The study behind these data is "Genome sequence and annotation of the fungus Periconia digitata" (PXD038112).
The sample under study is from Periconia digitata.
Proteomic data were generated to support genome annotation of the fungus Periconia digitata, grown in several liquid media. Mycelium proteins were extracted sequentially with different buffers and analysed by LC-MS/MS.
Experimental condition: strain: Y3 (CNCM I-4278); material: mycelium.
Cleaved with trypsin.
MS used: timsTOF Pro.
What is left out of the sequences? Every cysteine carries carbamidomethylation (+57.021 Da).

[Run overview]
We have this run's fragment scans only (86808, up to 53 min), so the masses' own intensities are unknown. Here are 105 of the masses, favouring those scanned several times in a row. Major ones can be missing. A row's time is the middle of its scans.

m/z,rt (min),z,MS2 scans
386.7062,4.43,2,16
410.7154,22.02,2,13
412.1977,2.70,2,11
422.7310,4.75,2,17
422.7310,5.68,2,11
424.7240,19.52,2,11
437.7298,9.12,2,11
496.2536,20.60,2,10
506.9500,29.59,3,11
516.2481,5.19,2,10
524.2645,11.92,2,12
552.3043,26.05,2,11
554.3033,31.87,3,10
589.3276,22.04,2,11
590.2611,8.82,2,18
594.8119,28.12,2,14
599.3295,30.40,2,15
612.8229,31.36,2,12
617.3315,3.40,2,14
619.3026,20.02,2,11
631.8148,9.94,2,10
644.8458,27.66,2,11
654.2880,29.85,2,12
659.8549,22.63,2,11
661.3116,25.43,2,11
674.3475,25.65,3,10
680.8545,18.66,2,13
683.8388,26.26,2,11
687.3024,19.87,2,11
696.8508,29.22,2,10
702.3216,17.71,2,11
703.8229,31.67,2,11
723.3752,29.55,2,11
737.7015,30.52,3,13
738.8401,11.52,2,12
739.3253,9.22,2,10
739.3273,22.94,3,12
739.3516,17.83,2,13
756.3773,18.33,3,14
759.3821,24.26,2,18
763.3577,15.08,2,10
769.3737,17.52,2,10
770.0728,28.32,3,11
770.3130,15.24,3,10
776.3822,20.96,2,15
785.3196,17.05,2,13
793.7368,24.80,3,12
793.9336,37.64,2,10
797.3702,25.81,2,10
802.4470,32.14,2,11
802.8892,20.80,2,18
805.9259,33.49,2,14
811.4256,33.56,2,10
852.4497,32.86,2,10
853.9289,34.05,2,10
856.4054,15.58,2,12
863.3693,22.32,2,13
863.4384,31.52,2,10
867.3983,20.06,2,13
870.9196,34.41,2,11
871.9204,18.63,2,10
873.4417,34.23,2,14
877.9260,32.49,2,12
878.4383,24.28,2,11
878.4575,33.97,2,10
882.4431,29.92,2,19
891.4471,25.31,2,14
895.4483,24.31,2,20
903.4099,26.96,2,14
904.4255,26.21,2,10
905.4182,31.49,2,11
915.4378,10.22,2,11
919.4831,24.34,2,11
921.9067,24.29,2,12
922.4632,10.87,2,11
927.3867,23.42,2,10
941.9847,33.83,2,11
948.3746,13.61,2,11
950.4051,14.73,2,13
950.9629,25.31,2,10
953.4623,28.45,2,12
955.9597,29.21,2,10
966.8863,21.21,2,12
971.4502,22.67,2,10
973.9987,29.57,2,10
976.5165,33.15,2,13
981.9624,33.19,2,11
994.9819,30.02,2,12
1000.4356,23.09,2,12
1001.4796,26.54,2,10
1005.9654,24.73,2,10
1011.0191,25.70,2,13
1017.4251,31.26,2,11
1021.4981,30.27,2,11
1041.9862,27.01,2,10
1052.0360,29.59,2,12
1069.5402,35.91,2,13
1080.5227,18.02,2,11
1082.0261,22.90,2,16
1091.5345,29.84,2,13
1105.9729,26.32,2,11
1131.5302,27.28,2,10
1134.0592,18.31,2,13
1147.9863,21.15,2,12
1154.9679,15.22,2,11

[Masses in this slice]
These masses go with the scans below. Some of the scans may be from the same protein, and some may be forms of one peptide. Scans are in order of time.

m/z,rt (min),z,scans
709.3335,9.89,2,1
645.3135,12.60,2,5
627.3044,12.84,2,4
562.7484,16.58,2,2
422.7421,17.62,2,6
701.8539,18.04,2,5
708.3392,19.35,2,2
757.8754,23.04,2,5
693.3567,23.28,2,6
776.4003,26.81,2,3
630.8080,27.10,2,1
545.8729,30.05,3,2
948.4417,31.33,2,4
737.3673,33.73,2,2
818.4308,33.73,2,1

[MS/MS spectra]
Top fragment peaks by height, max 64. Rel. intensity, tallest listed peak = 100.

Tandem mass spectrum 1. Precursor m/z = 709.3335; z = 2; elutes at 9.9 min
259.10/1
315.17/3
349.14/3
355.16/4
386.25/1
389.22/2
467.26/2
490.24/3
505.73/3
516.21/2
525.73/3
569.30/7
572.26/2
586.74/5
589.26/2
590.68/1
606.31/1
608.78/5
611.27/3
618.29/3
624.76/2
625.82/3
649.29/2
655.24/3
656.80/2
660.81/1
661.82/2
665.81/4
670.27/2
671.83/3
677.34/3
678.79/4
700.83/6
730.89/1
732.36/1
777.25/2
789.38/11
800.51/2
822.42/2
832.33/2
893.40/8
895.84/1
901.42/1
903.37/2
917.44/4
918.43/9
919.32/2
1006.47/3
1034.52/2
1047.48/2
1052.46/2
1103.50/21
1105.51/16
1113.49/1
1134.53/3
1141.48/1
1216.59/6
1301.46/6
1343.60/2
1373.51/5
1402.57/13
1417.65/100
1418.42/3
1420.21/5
Leading candidate: SNIGQEGYEGHVK
Confidence in the match: firm
Source protein: anthranilate synthase (PDIGIT_LOCUS1301, A0A9W4U308)
Assignments: 315.17 -> b3, 355.16 -> b4-NH3, 569.30 -> y5, 586.74 -> b11++, 608.78 -> y11++, 611.27 -> b6-H2O, 656.80 -> y12-H2O++, 665.81 -> y12++, 700.83 -> prec-NH3++, 732.36 -> y6, 789.38 -> y7, 832.33 -> b8-NH3, 901.42 -> y8-NH3, 918.43 -> y8, 1103.50 -> y10, 1216.59 -> y11, 1417.65 -> prec

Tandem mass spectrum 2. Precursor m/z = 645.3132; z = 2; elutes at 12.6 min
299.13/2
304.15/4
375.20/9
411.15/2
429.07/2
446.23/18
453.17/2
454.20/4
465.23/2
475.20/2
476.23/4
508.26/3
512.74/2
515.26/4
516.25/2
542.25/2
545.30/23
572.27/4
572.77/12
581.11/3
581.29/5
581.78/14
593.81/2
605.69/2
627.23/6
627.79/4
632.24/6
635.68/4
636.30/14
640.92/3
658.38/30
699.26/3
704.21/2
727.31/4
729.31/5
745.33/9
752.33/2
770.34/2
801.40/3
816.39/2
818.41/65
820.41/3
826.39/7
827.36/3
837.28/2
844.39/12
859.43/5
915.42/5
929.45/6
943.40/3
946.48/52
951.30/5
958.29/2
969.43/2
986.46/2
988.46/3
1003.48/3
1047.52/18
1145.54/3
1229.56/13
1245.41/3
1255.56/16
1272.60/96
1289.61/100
Leading candidate: GANTQCIVAAER
Confidence in the match: firm
Source protein: anthranilate synthase (PDIGIT_LOCUS1301, A0A9W4U308)
Assignments: 304.15 -> y2, 375.20 -> y3, 446.23 -> y4, 454.20 -> b5-H2O, 465.23 -> y8-NH3++, 515.26 -> y9-H2O++, 545.30 -> y5, 572.27 -> y10-H2O++, 572.77 -> y10-NH3++, 581.29 -> y10++, 632.24 -> b6, 636.30 -> prec-H2O++, 658.38 -> y6, 727.31 -> b7-H2O, 745.33 -> b7, 801.40 -> y7-NH3, 818.41 -> y7, 826.39 -> b8-H2O, 827.36 -> b8-NH3, 844.39 -> b8, 915.42 -> b9, 929.45 -> y8-NH3, 946.48 -> y8, 969.43 -> b10-NH3, 986.46 -> b10, 1047.52 -> y9, 1289.61 -> prec

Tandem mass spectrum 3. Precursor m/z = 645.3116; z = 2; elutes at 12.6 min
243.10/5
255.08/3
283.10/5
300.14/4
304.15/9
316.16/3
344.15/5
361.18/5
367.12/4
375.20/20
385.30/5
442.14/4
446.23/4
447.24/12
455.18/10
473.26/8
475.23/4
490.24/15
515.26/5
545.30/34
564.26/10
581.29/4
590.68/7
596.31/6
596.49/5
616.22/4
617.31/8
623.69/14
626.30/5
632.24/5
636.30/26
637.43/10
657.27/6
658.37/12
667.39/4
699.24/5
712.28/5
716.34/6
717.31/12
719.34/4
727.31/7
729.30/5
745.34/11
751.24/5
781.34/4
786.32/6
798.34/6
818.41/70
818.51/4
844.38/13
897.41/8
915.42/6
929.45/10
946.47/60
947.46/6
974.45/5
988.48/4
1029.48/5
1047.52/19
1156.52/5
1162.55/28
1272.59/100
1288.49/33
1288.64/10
Same precursor as scan 2 and at about the same time. The peaks in common include that scan's y3, y4, y5, y6, y7, y8, y9 and y10++.
Leading candidate: GANTQCIVAAER
Confidence in the match: firm
Source protein: anthranilate synthase (PDIGIT_LOCUS1301, A0A9W4U308)
Assignments: 243.10 -> b3, 304.15 -> y2, 316.16 -> a4, 344.15 -> b4, 375.20 -> y3, 446.23 -> y4, 455.18 -> b5-NH3, 515.26 -> y9-H2O++, 545.30 -> y5, 581.29 -> y10++, 632.24 -> b6, 636.30 -> prec-H2O++, 658.37 -> y6, 727.31 -> b7-H2O, 745.34 -> b7, 818.41 -> y7, 844.38 -> b8, 897.41 -> b9-H2O, 915.42 -> b9, 929.45 -> y8-NH3, 946.47 -> y8, 1047.52 -> y9

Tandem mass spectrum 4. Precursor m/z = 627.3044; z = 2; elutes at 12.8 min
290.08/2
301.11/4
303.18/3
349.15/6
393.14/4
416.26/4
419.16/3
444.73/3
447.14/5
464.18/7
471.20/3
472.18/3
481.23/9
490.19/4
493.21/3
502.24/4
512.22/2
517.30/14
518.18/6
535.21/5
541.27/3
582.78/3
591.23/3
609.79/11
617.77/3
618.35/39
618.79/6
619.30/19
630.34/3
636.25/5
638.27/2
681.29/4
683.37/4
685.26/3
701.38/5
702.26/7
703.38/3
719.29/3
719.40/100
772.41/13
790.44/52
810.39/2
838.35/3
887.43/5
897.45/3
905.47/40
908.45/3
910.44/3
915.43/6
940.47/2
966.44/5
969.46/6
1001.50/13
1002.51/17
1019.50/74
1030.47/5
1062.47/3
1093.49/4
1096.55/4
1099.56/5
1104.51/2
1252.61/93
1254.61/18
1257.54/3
Leading candidate: AYNDATTTLQR
Confidence in the match: firm
Source protein: anthranilate synthase (PDIGIT_LOCUS1301, A0A9W4U308)
Assignments: 303.18 -> y2, 349.15 -> b3, 393.14 -> int(YND), 416.26 -> y3, 444.73 -> y8-NH3++, 447.14 -> b4-NH3, 464.18 -> b4, 517.30 -> y4, 518.18 -> b5-NH3, 535.21 -> b5, 582.78 -> y10-H2O++, 618.35 -> y5, 618.79 -> prec-NH3++, 701.38 -> y6-H2O, 719.29 -> b7-H2O, 719.40 -> y6, 790.44 -> y7, 838.35 -> b8, 905.47 -> y8, 1001.50 -> y9-H2O, 1019.50 -> y9, 1062.47 -> b10-NH3

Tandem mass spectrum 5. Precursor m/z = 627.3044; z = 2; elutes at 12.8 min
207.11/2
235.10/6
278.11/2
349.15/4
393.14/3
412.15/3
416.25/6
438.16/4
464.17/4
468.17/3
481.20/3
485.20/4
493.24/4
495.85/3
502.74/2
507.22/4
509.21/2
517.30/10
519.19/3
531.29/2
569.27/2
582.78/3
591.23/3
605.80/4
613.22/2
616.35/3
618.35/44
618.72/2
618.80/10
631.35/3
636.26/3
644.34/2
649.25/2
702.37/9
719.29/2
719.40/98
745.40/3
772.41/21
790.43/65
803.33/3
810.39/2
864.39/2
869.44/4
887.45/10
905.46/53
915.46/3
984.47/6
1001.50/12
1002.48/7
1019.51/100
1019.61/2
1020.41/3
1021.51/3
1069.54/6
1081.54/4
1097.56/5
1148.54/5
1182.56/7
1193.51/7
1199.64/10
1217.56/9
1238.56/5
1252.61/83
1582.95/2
The same precursor as scan 4 and at about the same time. The peaks in common include scan 4's b4, y3, y4, y5, y6, y7, y8 and y9.
Leading candidate: AYNDATTTLQR
Confidence in the match: firm
Source protein: anthranilate synthase (PDIGIT_LOCUS1301, A0A9W4U308)
Assignments: 207.11 -> a2, 235.10 -> b2, 278.11 -> int(YN), 349.15 -> b3, 393.14 -> int(YND), 416.25 -> y3, 464.17 -> b4, 517.30 -> y4, 582.78 -> y10-H2O++, 618.35 -> y5, 636.26 -> b6, 702.37 -> y6-NH3, 719.29 -> b7-H2O, 719.40 -> y6, 790.43 -> y7, 887.45 -> y8-H2O, 905.46 -> y8, 1001.50 -> y9-H2O, 1002.48 -> y9-NH3, 1019.51 -> y9, 1182.56 -> y10

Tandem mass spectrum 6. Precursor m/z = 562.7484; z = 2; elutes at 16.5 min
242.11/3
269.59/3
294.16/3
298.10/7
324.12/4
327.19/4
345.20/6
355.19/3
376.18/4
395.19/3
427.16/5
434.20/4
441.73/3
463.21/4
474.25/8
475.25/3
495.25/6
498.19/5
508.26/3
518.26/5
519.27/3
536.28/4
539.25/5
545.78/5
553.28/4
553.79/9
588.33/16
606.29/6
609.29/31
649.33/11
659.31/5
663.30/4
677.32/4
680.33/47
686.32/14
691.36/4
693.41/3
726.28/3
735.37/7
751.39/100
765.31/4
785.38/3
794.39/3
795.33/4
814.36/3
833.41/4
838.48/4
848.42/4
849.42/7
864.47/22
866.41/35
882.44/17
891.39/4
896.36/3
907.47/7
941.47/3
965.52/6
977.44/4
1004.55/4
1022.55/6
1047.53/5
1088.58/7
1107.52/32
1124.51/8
Leading candidate: EEWANNSFK
Confidence in the match: firm
Source protein: argininosuccinate lyase (PDIGIT_LOCUS1468, A0A9W4U2X5)
Assignments: 427.16 -> b3-H2O, 495.25 -> y4, 498.19 -> b4-H2O, 609.29 -> y5, 663.30 -> y6-NH3, 680.33 -> y6, 726.28 -> b6-H2O, 866.41 -> y7, 977.44 -> y8-H2O

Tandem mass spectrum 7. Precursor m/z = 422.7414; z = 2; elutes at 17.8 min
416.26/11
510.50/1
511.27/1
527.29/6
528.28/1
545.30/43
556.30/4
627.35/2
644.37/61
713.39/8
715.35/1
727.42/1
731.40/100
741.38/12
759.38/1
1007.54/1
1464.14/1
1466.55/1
Leading candidate: LSVEQLR
Confidence in the match: good
Source protein: argininosuccinate lyase (PDIGIT_LOCUS1468, A0A9W4U2X5)
Assignments: 416.26 -> y3, 527.29 -> y4-H2O, 528.28 -> y4-NH3, 545.30 -> y4, 627.35 -> y5-NH3, 644.37 -> y5, 713.39 -> y6-H2O, 731.40 -> y6

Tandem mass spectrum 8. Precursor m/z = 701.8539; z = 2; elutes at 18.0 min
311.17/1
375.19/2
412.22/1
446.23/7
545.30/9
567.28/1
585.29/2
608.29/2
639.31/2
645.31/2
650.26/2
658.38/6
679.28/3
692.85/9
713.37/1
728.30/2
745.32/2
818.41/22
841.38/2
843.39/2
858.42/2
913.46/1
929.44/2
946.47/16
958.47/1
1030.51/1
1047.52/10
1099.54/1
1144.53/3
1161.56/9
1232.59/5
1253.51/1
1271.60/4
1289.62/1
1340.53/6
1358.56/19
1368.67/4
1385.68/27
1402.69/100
Compared with scan 2, this peptide measures about 113.08 Da heavier. Shared peaks include scan 2's y3, y4, y5, y6, y7, y8 and y9. Moved by the same mass: that scan's b6 to 745.32 (b7 here), b7 to 858.42 (b8 here), b10 to 1099.54 (b11 here).
Leading candidate: LGANTQCIVAAER
Confidence in the match: firm
Source protein: anthranilate synthase (PDIGIT_LOCUS1301, A0A9W4U308)
Assignments: 375.19 -> y3, 446.23 -> y4, 545.30 -> y5, 567.28 -> b6-H2O, 585.29 -> b6, 608.29 -> y11-NH3++, 645.31 -> y12++, 658.38 -> y6, 692.85 -> prec-H2O++, 728.30 -> b7-NH3, 745.32 -> b7, 818.41 -> y7, 841.38 -> b8-NH3, 858.42 -> b8, 929.44 -> y8-NH3, 946.47 -> y8, 1047.52 -> y9, 1099.54 -> b11, 1144.53 -> y10-NH3, 1161.56 -> y10, 1232.59 -> y11, 1271.60 -> y12-H2O, 1289.62 -> y12, 1402.69 -> prec

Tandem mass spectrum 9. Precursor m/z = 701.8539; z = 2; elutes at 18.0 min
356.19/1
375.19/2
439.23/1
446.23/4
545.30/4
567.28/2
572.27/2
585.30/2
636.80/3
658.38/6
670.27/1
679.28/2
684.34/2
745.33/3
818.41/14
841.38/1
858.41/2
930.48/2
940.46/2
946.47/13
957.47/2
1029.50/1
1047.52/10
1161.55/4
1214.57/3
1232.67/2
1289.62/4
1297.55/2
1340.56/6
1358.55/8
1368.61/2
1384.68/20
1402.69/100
The same precursor as scan 8 and at about the same time. The peaks in common include scan 8's y4, y5, y6, y7, y8, y9, y10 and y12.
Leading candidate: LGANTQCIVAAER
Confidence in the match: firm
Source protein: anthranilate synthase (PDIGIT_LOCUS1301, A0A9W4U308)
Assignments: 356.19 -> b4, 375.19 -> y3, 439.23 -> b5-H2O, 446.23 -> y4, 545.30 -> y5, 567.28 -> b6-H2O, 572.27 -> y10-H2O++, 585.30 -> b6, 636.80 -> y12-NH3++, 658.38 -> y6, 745.33 -> b7, 818.41 -> y7, 841.38 -> b8-NH3, 858.41 -> b8, 940.46 -> b9-NH3, 946.47 -> y8, 957.47 -> b9, 1029.50 -> y9-H2O, 1047.52 -> y9, 1161.55 -> y10, 1214.57 -> y11-H2O, 1289.62 -> y12

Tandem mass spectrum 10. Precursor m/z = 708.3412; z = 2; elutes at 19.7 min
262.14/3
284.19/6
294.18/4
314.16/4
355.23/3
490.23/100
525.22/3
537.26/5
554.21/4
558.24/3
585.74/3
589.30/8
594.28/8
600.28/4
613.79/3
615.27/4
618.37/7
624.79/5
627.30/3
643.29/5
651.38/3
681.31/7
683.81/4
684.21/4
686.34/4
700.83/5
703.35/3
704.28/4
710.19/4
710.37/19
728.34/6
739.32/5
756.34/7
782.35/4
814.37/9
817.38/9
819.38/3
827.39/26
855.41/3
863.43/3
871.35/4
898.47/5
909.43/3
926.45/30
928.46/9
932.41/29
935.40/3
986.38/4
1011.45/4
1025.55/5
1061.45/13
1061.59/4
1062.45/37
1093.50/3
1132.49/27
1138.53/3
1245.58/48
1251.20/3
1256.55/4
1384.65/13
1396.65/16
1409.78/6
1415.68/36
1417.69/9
Leading candidate: VALAEDNNVPMDK
Confidence in the match: firm
Source protein: argininosuccinate lyase (PDIGIT_LOCUS1468, A0A9W4U2X5)
Assignments: 262.14 -> y2, 284.19 -> b3, 355.23 -> b4, 490.23 -> y4, 558.24 -> y10-NH3++, 589.30 -> y5, 703.35 -> y6, 817.38 -> y7, 827.39 -> b8, 909.43 -> b9-NH3, 926.45 -> b9, 932.41 -> y8, 1061.45 -> y9, 1132.49 -> y10, 1245.58 -> y11, 1415.68 -> prec

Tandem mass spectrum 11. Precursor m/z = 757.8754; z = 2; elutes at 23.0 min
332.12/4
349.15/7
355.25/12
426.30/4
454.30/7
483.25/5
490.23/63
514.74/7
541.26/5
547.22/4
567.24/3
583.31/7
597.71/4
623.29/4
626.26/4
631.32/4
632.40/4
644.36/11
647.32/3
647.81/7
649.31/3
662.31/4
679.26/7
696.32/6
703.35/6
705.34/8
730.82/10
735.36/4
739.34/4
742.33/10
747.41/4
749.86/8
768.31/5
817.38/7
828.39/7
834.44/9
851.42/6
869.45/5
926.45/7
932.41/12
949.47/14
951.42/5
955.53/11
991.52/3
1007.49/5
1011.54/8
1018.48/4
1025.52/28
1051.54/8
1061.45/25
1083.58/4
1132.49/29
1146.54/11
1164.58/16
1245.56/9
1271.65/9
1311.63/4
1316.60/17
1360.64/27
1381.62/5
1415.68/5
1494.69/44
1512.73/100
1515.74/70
Against scan 10, the neutral mass is about 99.07 Da heavier. Shared peaks include scan 10's y4, y6, y7, y8, y9, y10 and y11. Moved by the same mass: scan 10's b4 to 454.30 (b5 here), b8 to 926.45 (b9 here), b9 to 1025.52 (b10 here).
Leading candidate: VVALAEDNNVPMDK
Confidence in the match: firm
Source protein: argininosuccinate lyase (PDIGIT_LOCUS1468, A0A9W4U2X5)
Assignments: 426.30 -> a5, 454.30 -> b5, 490.23 -> y4, 623.29 -> y11++, 703.35 -> y6, 817.38 -> y7, 926.45 -> b9, 932.41 -> y8, 1007.49 -> b10-H2O, 1025.52 -> b10, 1061.45 -> y9, 1132.49 -> y10, 1245.56 -> y11, 1316.60 -> y12, 1415.68 -> y13

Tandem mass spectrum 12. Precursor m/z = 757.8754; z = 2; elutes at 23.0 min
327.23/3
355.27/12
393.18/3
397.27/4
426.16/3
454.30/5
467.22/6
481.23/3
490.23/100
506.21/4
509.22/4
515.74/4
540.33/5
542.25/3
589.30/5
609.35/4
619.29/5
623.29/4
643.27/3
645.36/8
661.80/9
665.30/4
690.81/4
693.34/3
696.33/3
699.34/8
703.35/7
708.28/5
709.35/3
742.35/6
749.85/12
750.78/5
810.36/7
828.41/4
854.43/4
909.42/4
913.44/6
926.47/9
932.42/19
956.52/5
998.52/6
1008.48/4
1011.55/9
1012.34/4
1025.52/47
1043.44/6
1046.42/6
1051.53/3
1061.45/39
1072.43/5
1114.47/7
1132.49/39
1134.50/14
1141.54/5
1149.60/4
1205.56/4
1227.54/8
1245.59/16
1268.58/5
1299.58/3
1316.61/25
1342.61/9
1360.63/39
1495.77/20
The same precursor as scan 11 and at about the same time. Recurring here: scan 11's b10, y4, y6, y8, y9, y10, y11++ and y12.
Leading candidate: VVALAEDNNVPMDK
Confidence in the match: firm
Source protein: argininosuccinate lyase (PDIGIT_LOCUS1468, A0A9W4U2X5)
Assignments: 393.18 -> y3, 454.30 -> b5, 490.23 -> y4, 589.30 -> y5, 623.29 -> y11++, 699.34 -> y13-H2O++, 703.35 -> y6, 909.42 -> b9-NH3, 926.47 -> b9, 932.42 -> y8, 1008.48 -> b10-NH3, 1025.52 -> b10, 1043.44 -> y9-H2O, 1061.45 -> y9, 1114.47 -> y10-H2O, 1132.49 -> y10, 1245.59 -> y11, 1299.58 -> y12-NH3, 1316.61 -> y12

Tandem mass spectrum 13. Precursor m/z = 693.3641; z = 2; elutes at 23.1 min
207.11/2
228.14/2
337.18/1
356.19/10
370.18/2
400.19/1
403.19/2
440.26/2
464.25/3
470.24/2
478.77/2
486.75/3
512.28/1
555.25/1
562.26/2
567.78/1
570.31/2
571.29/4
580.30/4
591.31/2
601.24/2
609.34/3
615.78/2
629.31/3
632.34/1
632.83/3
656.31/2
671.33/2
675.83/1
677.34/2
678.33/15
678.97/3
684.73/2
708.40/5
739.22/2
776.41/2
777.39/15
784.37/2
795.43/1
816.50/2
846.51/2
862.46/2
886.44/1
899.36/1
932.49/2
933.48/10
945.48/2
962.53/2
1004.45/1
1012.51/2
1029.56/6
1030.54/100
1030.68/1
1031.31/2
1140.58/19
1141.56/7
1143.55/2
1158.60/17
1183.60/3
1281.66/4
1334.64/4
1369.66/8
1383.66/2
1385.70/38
Leading candidate: unidentified

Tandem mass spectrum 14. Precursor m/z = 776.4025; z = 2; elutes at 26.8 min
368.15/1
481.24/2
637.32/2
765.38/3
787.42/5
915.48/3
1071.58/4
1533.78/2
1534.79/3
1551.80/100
Leading candidate: [Acetyl]-TSHLGVQPSLDTVR
Confidence in the match: good
Source protein: anthranilate synthase (PDIGIT_LOCUS1301, A0A9W4U308)
Assignments: 368.15 -> b3, 481.24 -> b4, 637.32 -> b6, 765.38 -> b7, 787.42 -> y7, 915.48 -> y8, 1071.58 -> y10, 1551.80 -> prec

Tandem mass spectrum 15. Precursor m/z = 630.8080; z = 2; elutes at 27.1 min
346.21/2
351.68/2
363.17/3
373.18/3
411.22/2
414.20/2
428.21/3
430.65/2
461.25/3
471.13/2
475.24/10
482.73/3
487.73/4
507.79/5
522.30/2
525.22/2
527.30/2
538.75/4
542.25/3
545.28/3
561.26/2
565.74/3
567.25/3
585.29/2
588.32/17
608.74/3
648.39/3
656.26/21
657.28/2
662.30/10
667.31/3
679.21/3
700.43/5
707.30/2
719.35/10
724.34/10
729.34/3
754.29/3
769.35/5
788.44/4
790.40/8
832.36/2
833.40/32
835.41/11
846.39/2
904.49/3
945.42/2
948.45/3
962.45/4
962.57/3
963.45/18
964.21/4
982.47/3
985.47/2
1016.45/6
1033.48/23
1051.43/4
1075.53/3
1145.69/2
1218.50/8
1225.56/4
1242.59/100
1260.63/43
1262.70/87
Leading candidate: QVAENMLWGGR
Confidence in the match: firm
Source protein: argininosuccinate lyase (PDIGIT_LOCUS1468, A0A9W4U2X5)
Assignments: 351.68 -> y6-NH3++, 428.21 -> b4, 475.24 -> y4, 525.22 -> b5-NH3, 542.25 -> b5, 588.32 -> y5, 656.26 -> b6-NH3, 719.35 -> y6, 769.35 -> b7-NH3, 833.40 -> y7, 945.42 -> y8-NH3, 962.45 -> y8, 1016.45 -> y9-NH3, 1033.48 -> y9

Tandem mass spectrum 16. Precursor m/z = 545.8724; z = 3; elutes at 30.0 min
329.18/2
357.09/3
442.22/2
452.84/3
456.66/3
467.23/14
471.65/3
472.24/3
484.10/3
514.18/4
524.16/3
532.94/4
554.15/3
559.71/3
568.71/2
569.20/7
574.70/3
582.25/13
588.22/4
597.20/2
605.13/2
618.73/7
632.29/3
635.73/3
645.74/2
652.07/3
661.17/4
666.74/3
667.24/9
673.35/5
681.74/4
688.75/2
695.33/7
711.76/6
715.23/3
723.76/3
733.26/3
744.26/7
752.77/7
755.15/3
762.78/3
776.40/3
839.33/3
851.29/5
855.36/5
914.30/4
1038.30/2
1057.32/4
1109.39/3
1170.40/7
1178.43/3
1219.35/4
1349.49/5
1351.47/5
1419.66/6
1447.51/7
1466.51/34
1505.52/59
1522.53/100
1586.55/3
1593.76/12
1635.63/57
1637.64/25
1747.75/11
Leading candidate: LGDDVVECLDYER and an iron(III) ion in place of three protons (+52.911 Da), position not fixed by the fragments
Confidence in the match: good
Source protein: argininosuccinate lyase (PDIGIT_LOCUS1468, A0A9W4U2X5)
Assignments: 467.23 -> y3, 568.71 -> y8++, 582.25 -> y4, 666.74 -> y10-H2O++, 667.24 -> y10-NH3++, 695.33 -> y5, 733.26 -> y11++, 752.77 -> y12-H2O++, 855.36 -> y6, 1447.51 -> y11-H2O, 1505.52 -> y12-NH3, 1522.53 -> y12

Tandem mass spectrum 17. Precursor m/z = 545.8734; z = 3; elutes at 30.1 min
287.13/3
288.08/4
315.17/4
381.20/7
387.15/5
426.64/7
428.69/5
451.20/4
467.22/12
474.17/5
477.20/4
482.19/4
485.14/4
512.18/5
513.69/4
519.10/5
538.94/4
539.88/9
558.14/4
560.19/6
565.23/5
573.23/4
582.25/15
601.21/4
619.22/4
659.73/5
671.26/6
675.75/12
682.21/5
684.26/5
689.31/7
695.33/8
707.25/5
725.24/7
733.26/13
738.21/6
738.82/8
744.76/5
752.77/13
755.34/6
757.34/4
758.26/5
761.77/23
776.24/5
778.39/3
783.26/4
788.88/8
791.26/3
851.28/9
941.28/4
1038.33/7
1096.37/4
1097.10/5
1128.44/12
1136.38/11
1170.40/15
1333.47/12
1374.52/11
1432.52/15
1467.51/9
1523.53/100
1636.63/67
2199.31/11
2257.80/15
The same precursor as scan 16 and at about the same time. Recurring here: scan 16's y3, y4, y5 and y11++.
Leading candidate: LGDDVVECLDYER and an iron(III) ion in place of three protons (+52.911 Da), position not fixed by the fragments
Confidence in the match: good
Source protein: argininosuccinate lyase (PDIGIT_LOCUS1468, A0A9W4U2X5)
Assignments: 287.13 -> y2-NH3, 288.08 -> int(GDD), 387.15 -> int(GDDV), 467.22 -> y3, 539.88 -> prec-H2O+++, 560.19 -> y8-NH3++, 565.23 -> y4-NH3, 582.25 -> y4, 675.75 -> y10++, 695.33 -> y5, 733.26 -> y11++, 752.77 -> y12-H2O++, 761.77 -> y12++, 941.28 -> b8, 1136.38 -> y8, 1333.47 -> y10-NH3

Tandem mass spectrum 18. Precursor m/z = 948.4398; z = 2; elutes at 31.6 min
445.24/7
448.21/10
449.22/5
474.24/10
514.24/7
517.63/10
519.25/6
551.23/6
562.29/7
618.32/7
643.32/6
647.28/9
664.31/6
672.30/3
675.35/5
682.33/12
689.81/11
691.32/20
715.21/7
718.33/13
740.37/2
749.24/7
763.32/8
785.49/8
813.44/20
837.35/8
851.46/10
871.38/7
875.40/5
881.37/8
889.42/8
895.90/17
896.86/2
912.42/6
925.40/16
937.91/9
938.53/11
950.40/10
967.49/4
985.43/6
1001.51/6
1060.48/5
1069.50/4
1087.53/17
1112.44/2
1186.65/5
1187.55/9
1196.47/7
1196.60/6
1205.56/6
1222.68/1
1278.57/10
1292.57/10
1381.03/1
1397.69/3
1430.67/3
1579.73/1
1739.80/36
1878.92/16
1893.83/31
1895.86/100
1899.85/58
Leading candidate: GVYAGAVGYFGYGSVDGEK
Confidence in the match: good
Source protein: anthranilate synthase (PDIGIT_LOCUS1301, A0A9W4U308)
Assignments: 448.21 -> b5, 519.25 -> b6, 618.32 -> b7, 675.35 -> b8, 691.32 -> y7, 837.35 -> y8-NH3, 1187.55 -> b12-H2O, 1205.56 -> b12, 1278.57 -> y12, 1430.67 -> b15-H2O, 1739.80 -> y17

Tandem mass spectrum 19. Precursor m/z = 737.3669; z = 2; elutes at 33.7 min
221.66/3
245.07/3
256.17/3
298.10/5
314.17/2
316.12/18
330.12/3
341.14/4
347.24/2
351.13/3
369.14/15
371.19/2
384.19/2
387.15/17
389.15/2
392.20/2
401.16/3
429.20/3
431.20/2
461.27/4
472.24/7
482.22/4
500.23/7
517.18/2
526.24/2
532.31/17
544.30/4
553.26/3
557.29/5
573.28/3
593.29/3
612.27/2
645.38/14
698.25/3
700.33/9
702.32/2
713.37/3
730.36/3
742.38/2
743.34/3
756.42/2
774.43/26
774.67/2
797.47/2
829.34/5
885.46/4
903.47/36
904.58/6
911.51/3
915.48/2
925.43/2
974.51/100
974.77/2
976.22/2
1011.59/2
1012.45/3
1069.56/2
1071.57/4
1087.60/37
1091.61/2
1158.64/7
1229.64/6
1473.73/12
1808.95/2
Leading candidate: EDAALAEELANSIK
Confidence in the match: firm
Source protein: anthranilate synthase (PDIGIT_LOCUS1301, A0A9W4U308)
Assignments: 245.07 -> b2, 298.10 -> b3-H2O, 314.17 -> int(LAE), 316.12 -> b3, 369.14 -> b4-H2O, 371.19 -> int(DAAL), 387.15 -> b4, 461.27 -> y4, 472.24 -> a5, 482.22 -> b5-H2O, 500.23 -> b5, 532.31 -> y5, 544.30 -> y10++, 553.26 -> b6-H2O, 645.38 -> y6, 700.33 -> b7, 756.42 -> y7-H2O, 774.43 -> y7, 829.34 -> b8, 885.46 -> y8-H2O, 903.47 -> y8, 974.51 -> y9, 1087.60 -> y10, 1158.64 -> y11, 1229.64 -> y12, 1473.73 -> prec

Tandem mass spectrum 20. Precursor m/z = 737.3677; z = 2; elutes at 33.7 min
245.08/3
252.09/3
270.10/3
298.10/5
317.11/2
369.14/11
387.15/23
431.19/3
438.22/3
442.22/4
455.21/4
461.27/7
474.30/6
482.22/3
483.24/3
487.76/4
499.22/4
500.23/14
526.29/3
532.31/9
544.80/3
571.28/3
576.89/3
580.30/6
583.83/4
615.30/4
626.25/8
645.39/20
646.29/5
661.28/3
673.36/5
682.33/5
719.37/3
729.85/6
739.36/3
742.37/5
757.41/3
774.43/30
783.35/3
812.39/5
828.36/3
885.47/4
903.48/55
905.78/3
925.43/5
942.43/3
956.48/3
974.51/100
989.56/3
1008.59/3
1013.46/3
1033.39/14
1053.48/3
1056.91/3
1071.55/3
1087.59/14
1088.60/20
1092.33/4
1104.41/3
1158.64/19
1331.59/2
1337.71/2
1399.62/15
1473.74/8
Same precursor as scan 19 and at about the same time. Shared peaks include scan 19's y4, y5, y6, y7, y8, y9, y10 and y11.
Leading candidate: EDAALAEELANSIK
Confidence in the match: firm
Source protein: anthranilate synthase (PDIGIT_LOCUS1301, A0A9W4U308)
Assignments: 298.10 -> b3-H2O, 369.14 -> b4-H2O, 387.15 -> b4, 461.27 -> y4, 482.22 -> b5-H2O, 487.76 -> y9++, 500.23 -> b5, 532.31 -> y5, 571.28 -> b6, 645.39 -> y6, 757.41 -> y7-NH3, 774.43 -> y7, 885.47 -> y8-H2O, 903.48 -> y8, 942.43 -> b9, 956.48 -> y9-H2O, 974.51 -> y9, 1013.46 -> b10, 1087.59 -> y10, 1158.64 -> y11, 1473.74 -> prec

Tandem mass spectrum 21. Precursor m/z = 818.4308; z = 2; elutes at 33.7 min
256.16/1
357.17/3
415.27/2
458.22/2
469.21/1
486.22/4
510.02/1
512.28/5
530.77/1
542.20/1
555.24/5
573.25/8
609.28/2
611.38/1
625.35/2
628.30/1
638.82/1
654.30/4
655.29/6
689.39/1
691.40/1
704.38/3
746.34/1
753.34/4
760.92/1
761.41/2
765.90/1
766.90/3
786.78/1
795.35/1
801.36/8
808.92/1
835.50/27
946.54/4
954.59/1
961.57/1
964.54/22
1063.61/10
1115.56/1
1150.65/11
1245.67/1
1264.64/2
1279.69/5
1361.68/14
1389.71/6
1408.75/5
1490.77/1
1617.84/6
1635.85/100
Leading candidate: DLQESVEPLIDHIK
Confidence in the match: firm
Source protein: argininosuccinate lyase (PDIGIT_LOCUS1468, A0A9W4U2X5)
Assignments: 357.17 -> b3, 486.22 -> b4, 512.28 -> y4, 555.24 -> b5-H2O, 573.25 -> b5, 625.35 -> y5, 654.30 -> b6-H2O, 655.29 -> b6-NH3, 689.39 -> int(PLIDHI), 704.38 -> y12++, 760.92 -> y13++, 801.36 -> b7, 835.50 -> y7, 946.54 -> y8-H2O, 964.54 -> y8, 1063.61 -> y9, 1150.65 -> y10, 1279.69 -> y11, 1389.71 -> y12-H2O, 1635.85 -> prec

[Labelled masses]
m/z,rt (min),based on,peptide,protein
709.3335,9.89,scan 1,SNIGQEGYEGHVK,anthranilate synthase (A0A9W4U308)
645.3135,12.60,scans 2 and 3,GANTQCIVAAER,anthranilate synthase (A0A9W4U308)
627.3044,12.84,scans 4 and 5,AYNDATTTLQR,anthranilate synthase (A0A9W4U308)
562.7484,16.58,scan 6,EEWANNSFK,argininosuccinate lyase (A0A9W4U2X5)
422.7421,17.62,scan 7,LSVEQLR,argininosuccinate lyase (A0A9W4U2X5)
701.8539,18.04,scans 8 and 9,LGANTQCIVAAER,anthranilate synthase (A0A9W4U308)
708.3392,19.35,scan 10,VALAEDNNVPMDK,argininosuccinate lyase (A0A9W4U2X5)
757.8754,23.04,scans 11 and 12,VVALAEDNNVPMDK,argininosuccinate lyase (A0A9W4U2X5)
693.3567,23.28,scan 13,unassigned,-
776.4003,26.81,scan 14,[Acetyl]-TSHLGVQPSLDTVR,anthranilate synthase (A0A9W4U308)
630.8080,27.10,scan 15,QVAENMLWGGR,argininosuccinate lyase (A0A9W4U2X5)
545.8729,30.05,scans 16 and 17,LGDDVVECLDYER with an iron(III) ion in place of three protons (+52.911 Da) (unlocalised),argininosuccinate lyase (A0A9W4U2X5)
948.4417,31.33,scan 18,GVYAGAVGYFGYGSVDGEK,anthranilate synthase (A0A9W4U308)
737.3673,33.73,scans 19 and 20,EDAALAEELANSIK,anthranilate synthase (A0A9W4U308)
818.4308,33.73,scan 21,DLQESVEPLIDHIK,argininosuccinate lyase (A0A9W4U2X5)

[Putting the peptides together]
- Scans 1, 2, 3, 4, 5, 8, 9, 14, 18, 19 and 20: 7 peptides of anthranilate synthase (PDIGIT_LOCUS1301, A0A9W4U308). These scans cover residues 2-15, 192-202, 228-240, 327-340, 430-448 and 495-507 of its 521 residues.
- Scans 6, 7, 10, 11, 12, 15, 16, 17 and 21: 7 peptides of argininosuccinate lyase (PDIGIT_LOCUS1468, A0A9W4U2X5). These scans cover residues 6-16, 76-84, 329-342, 399-419 and 425-437 of its 464 residues.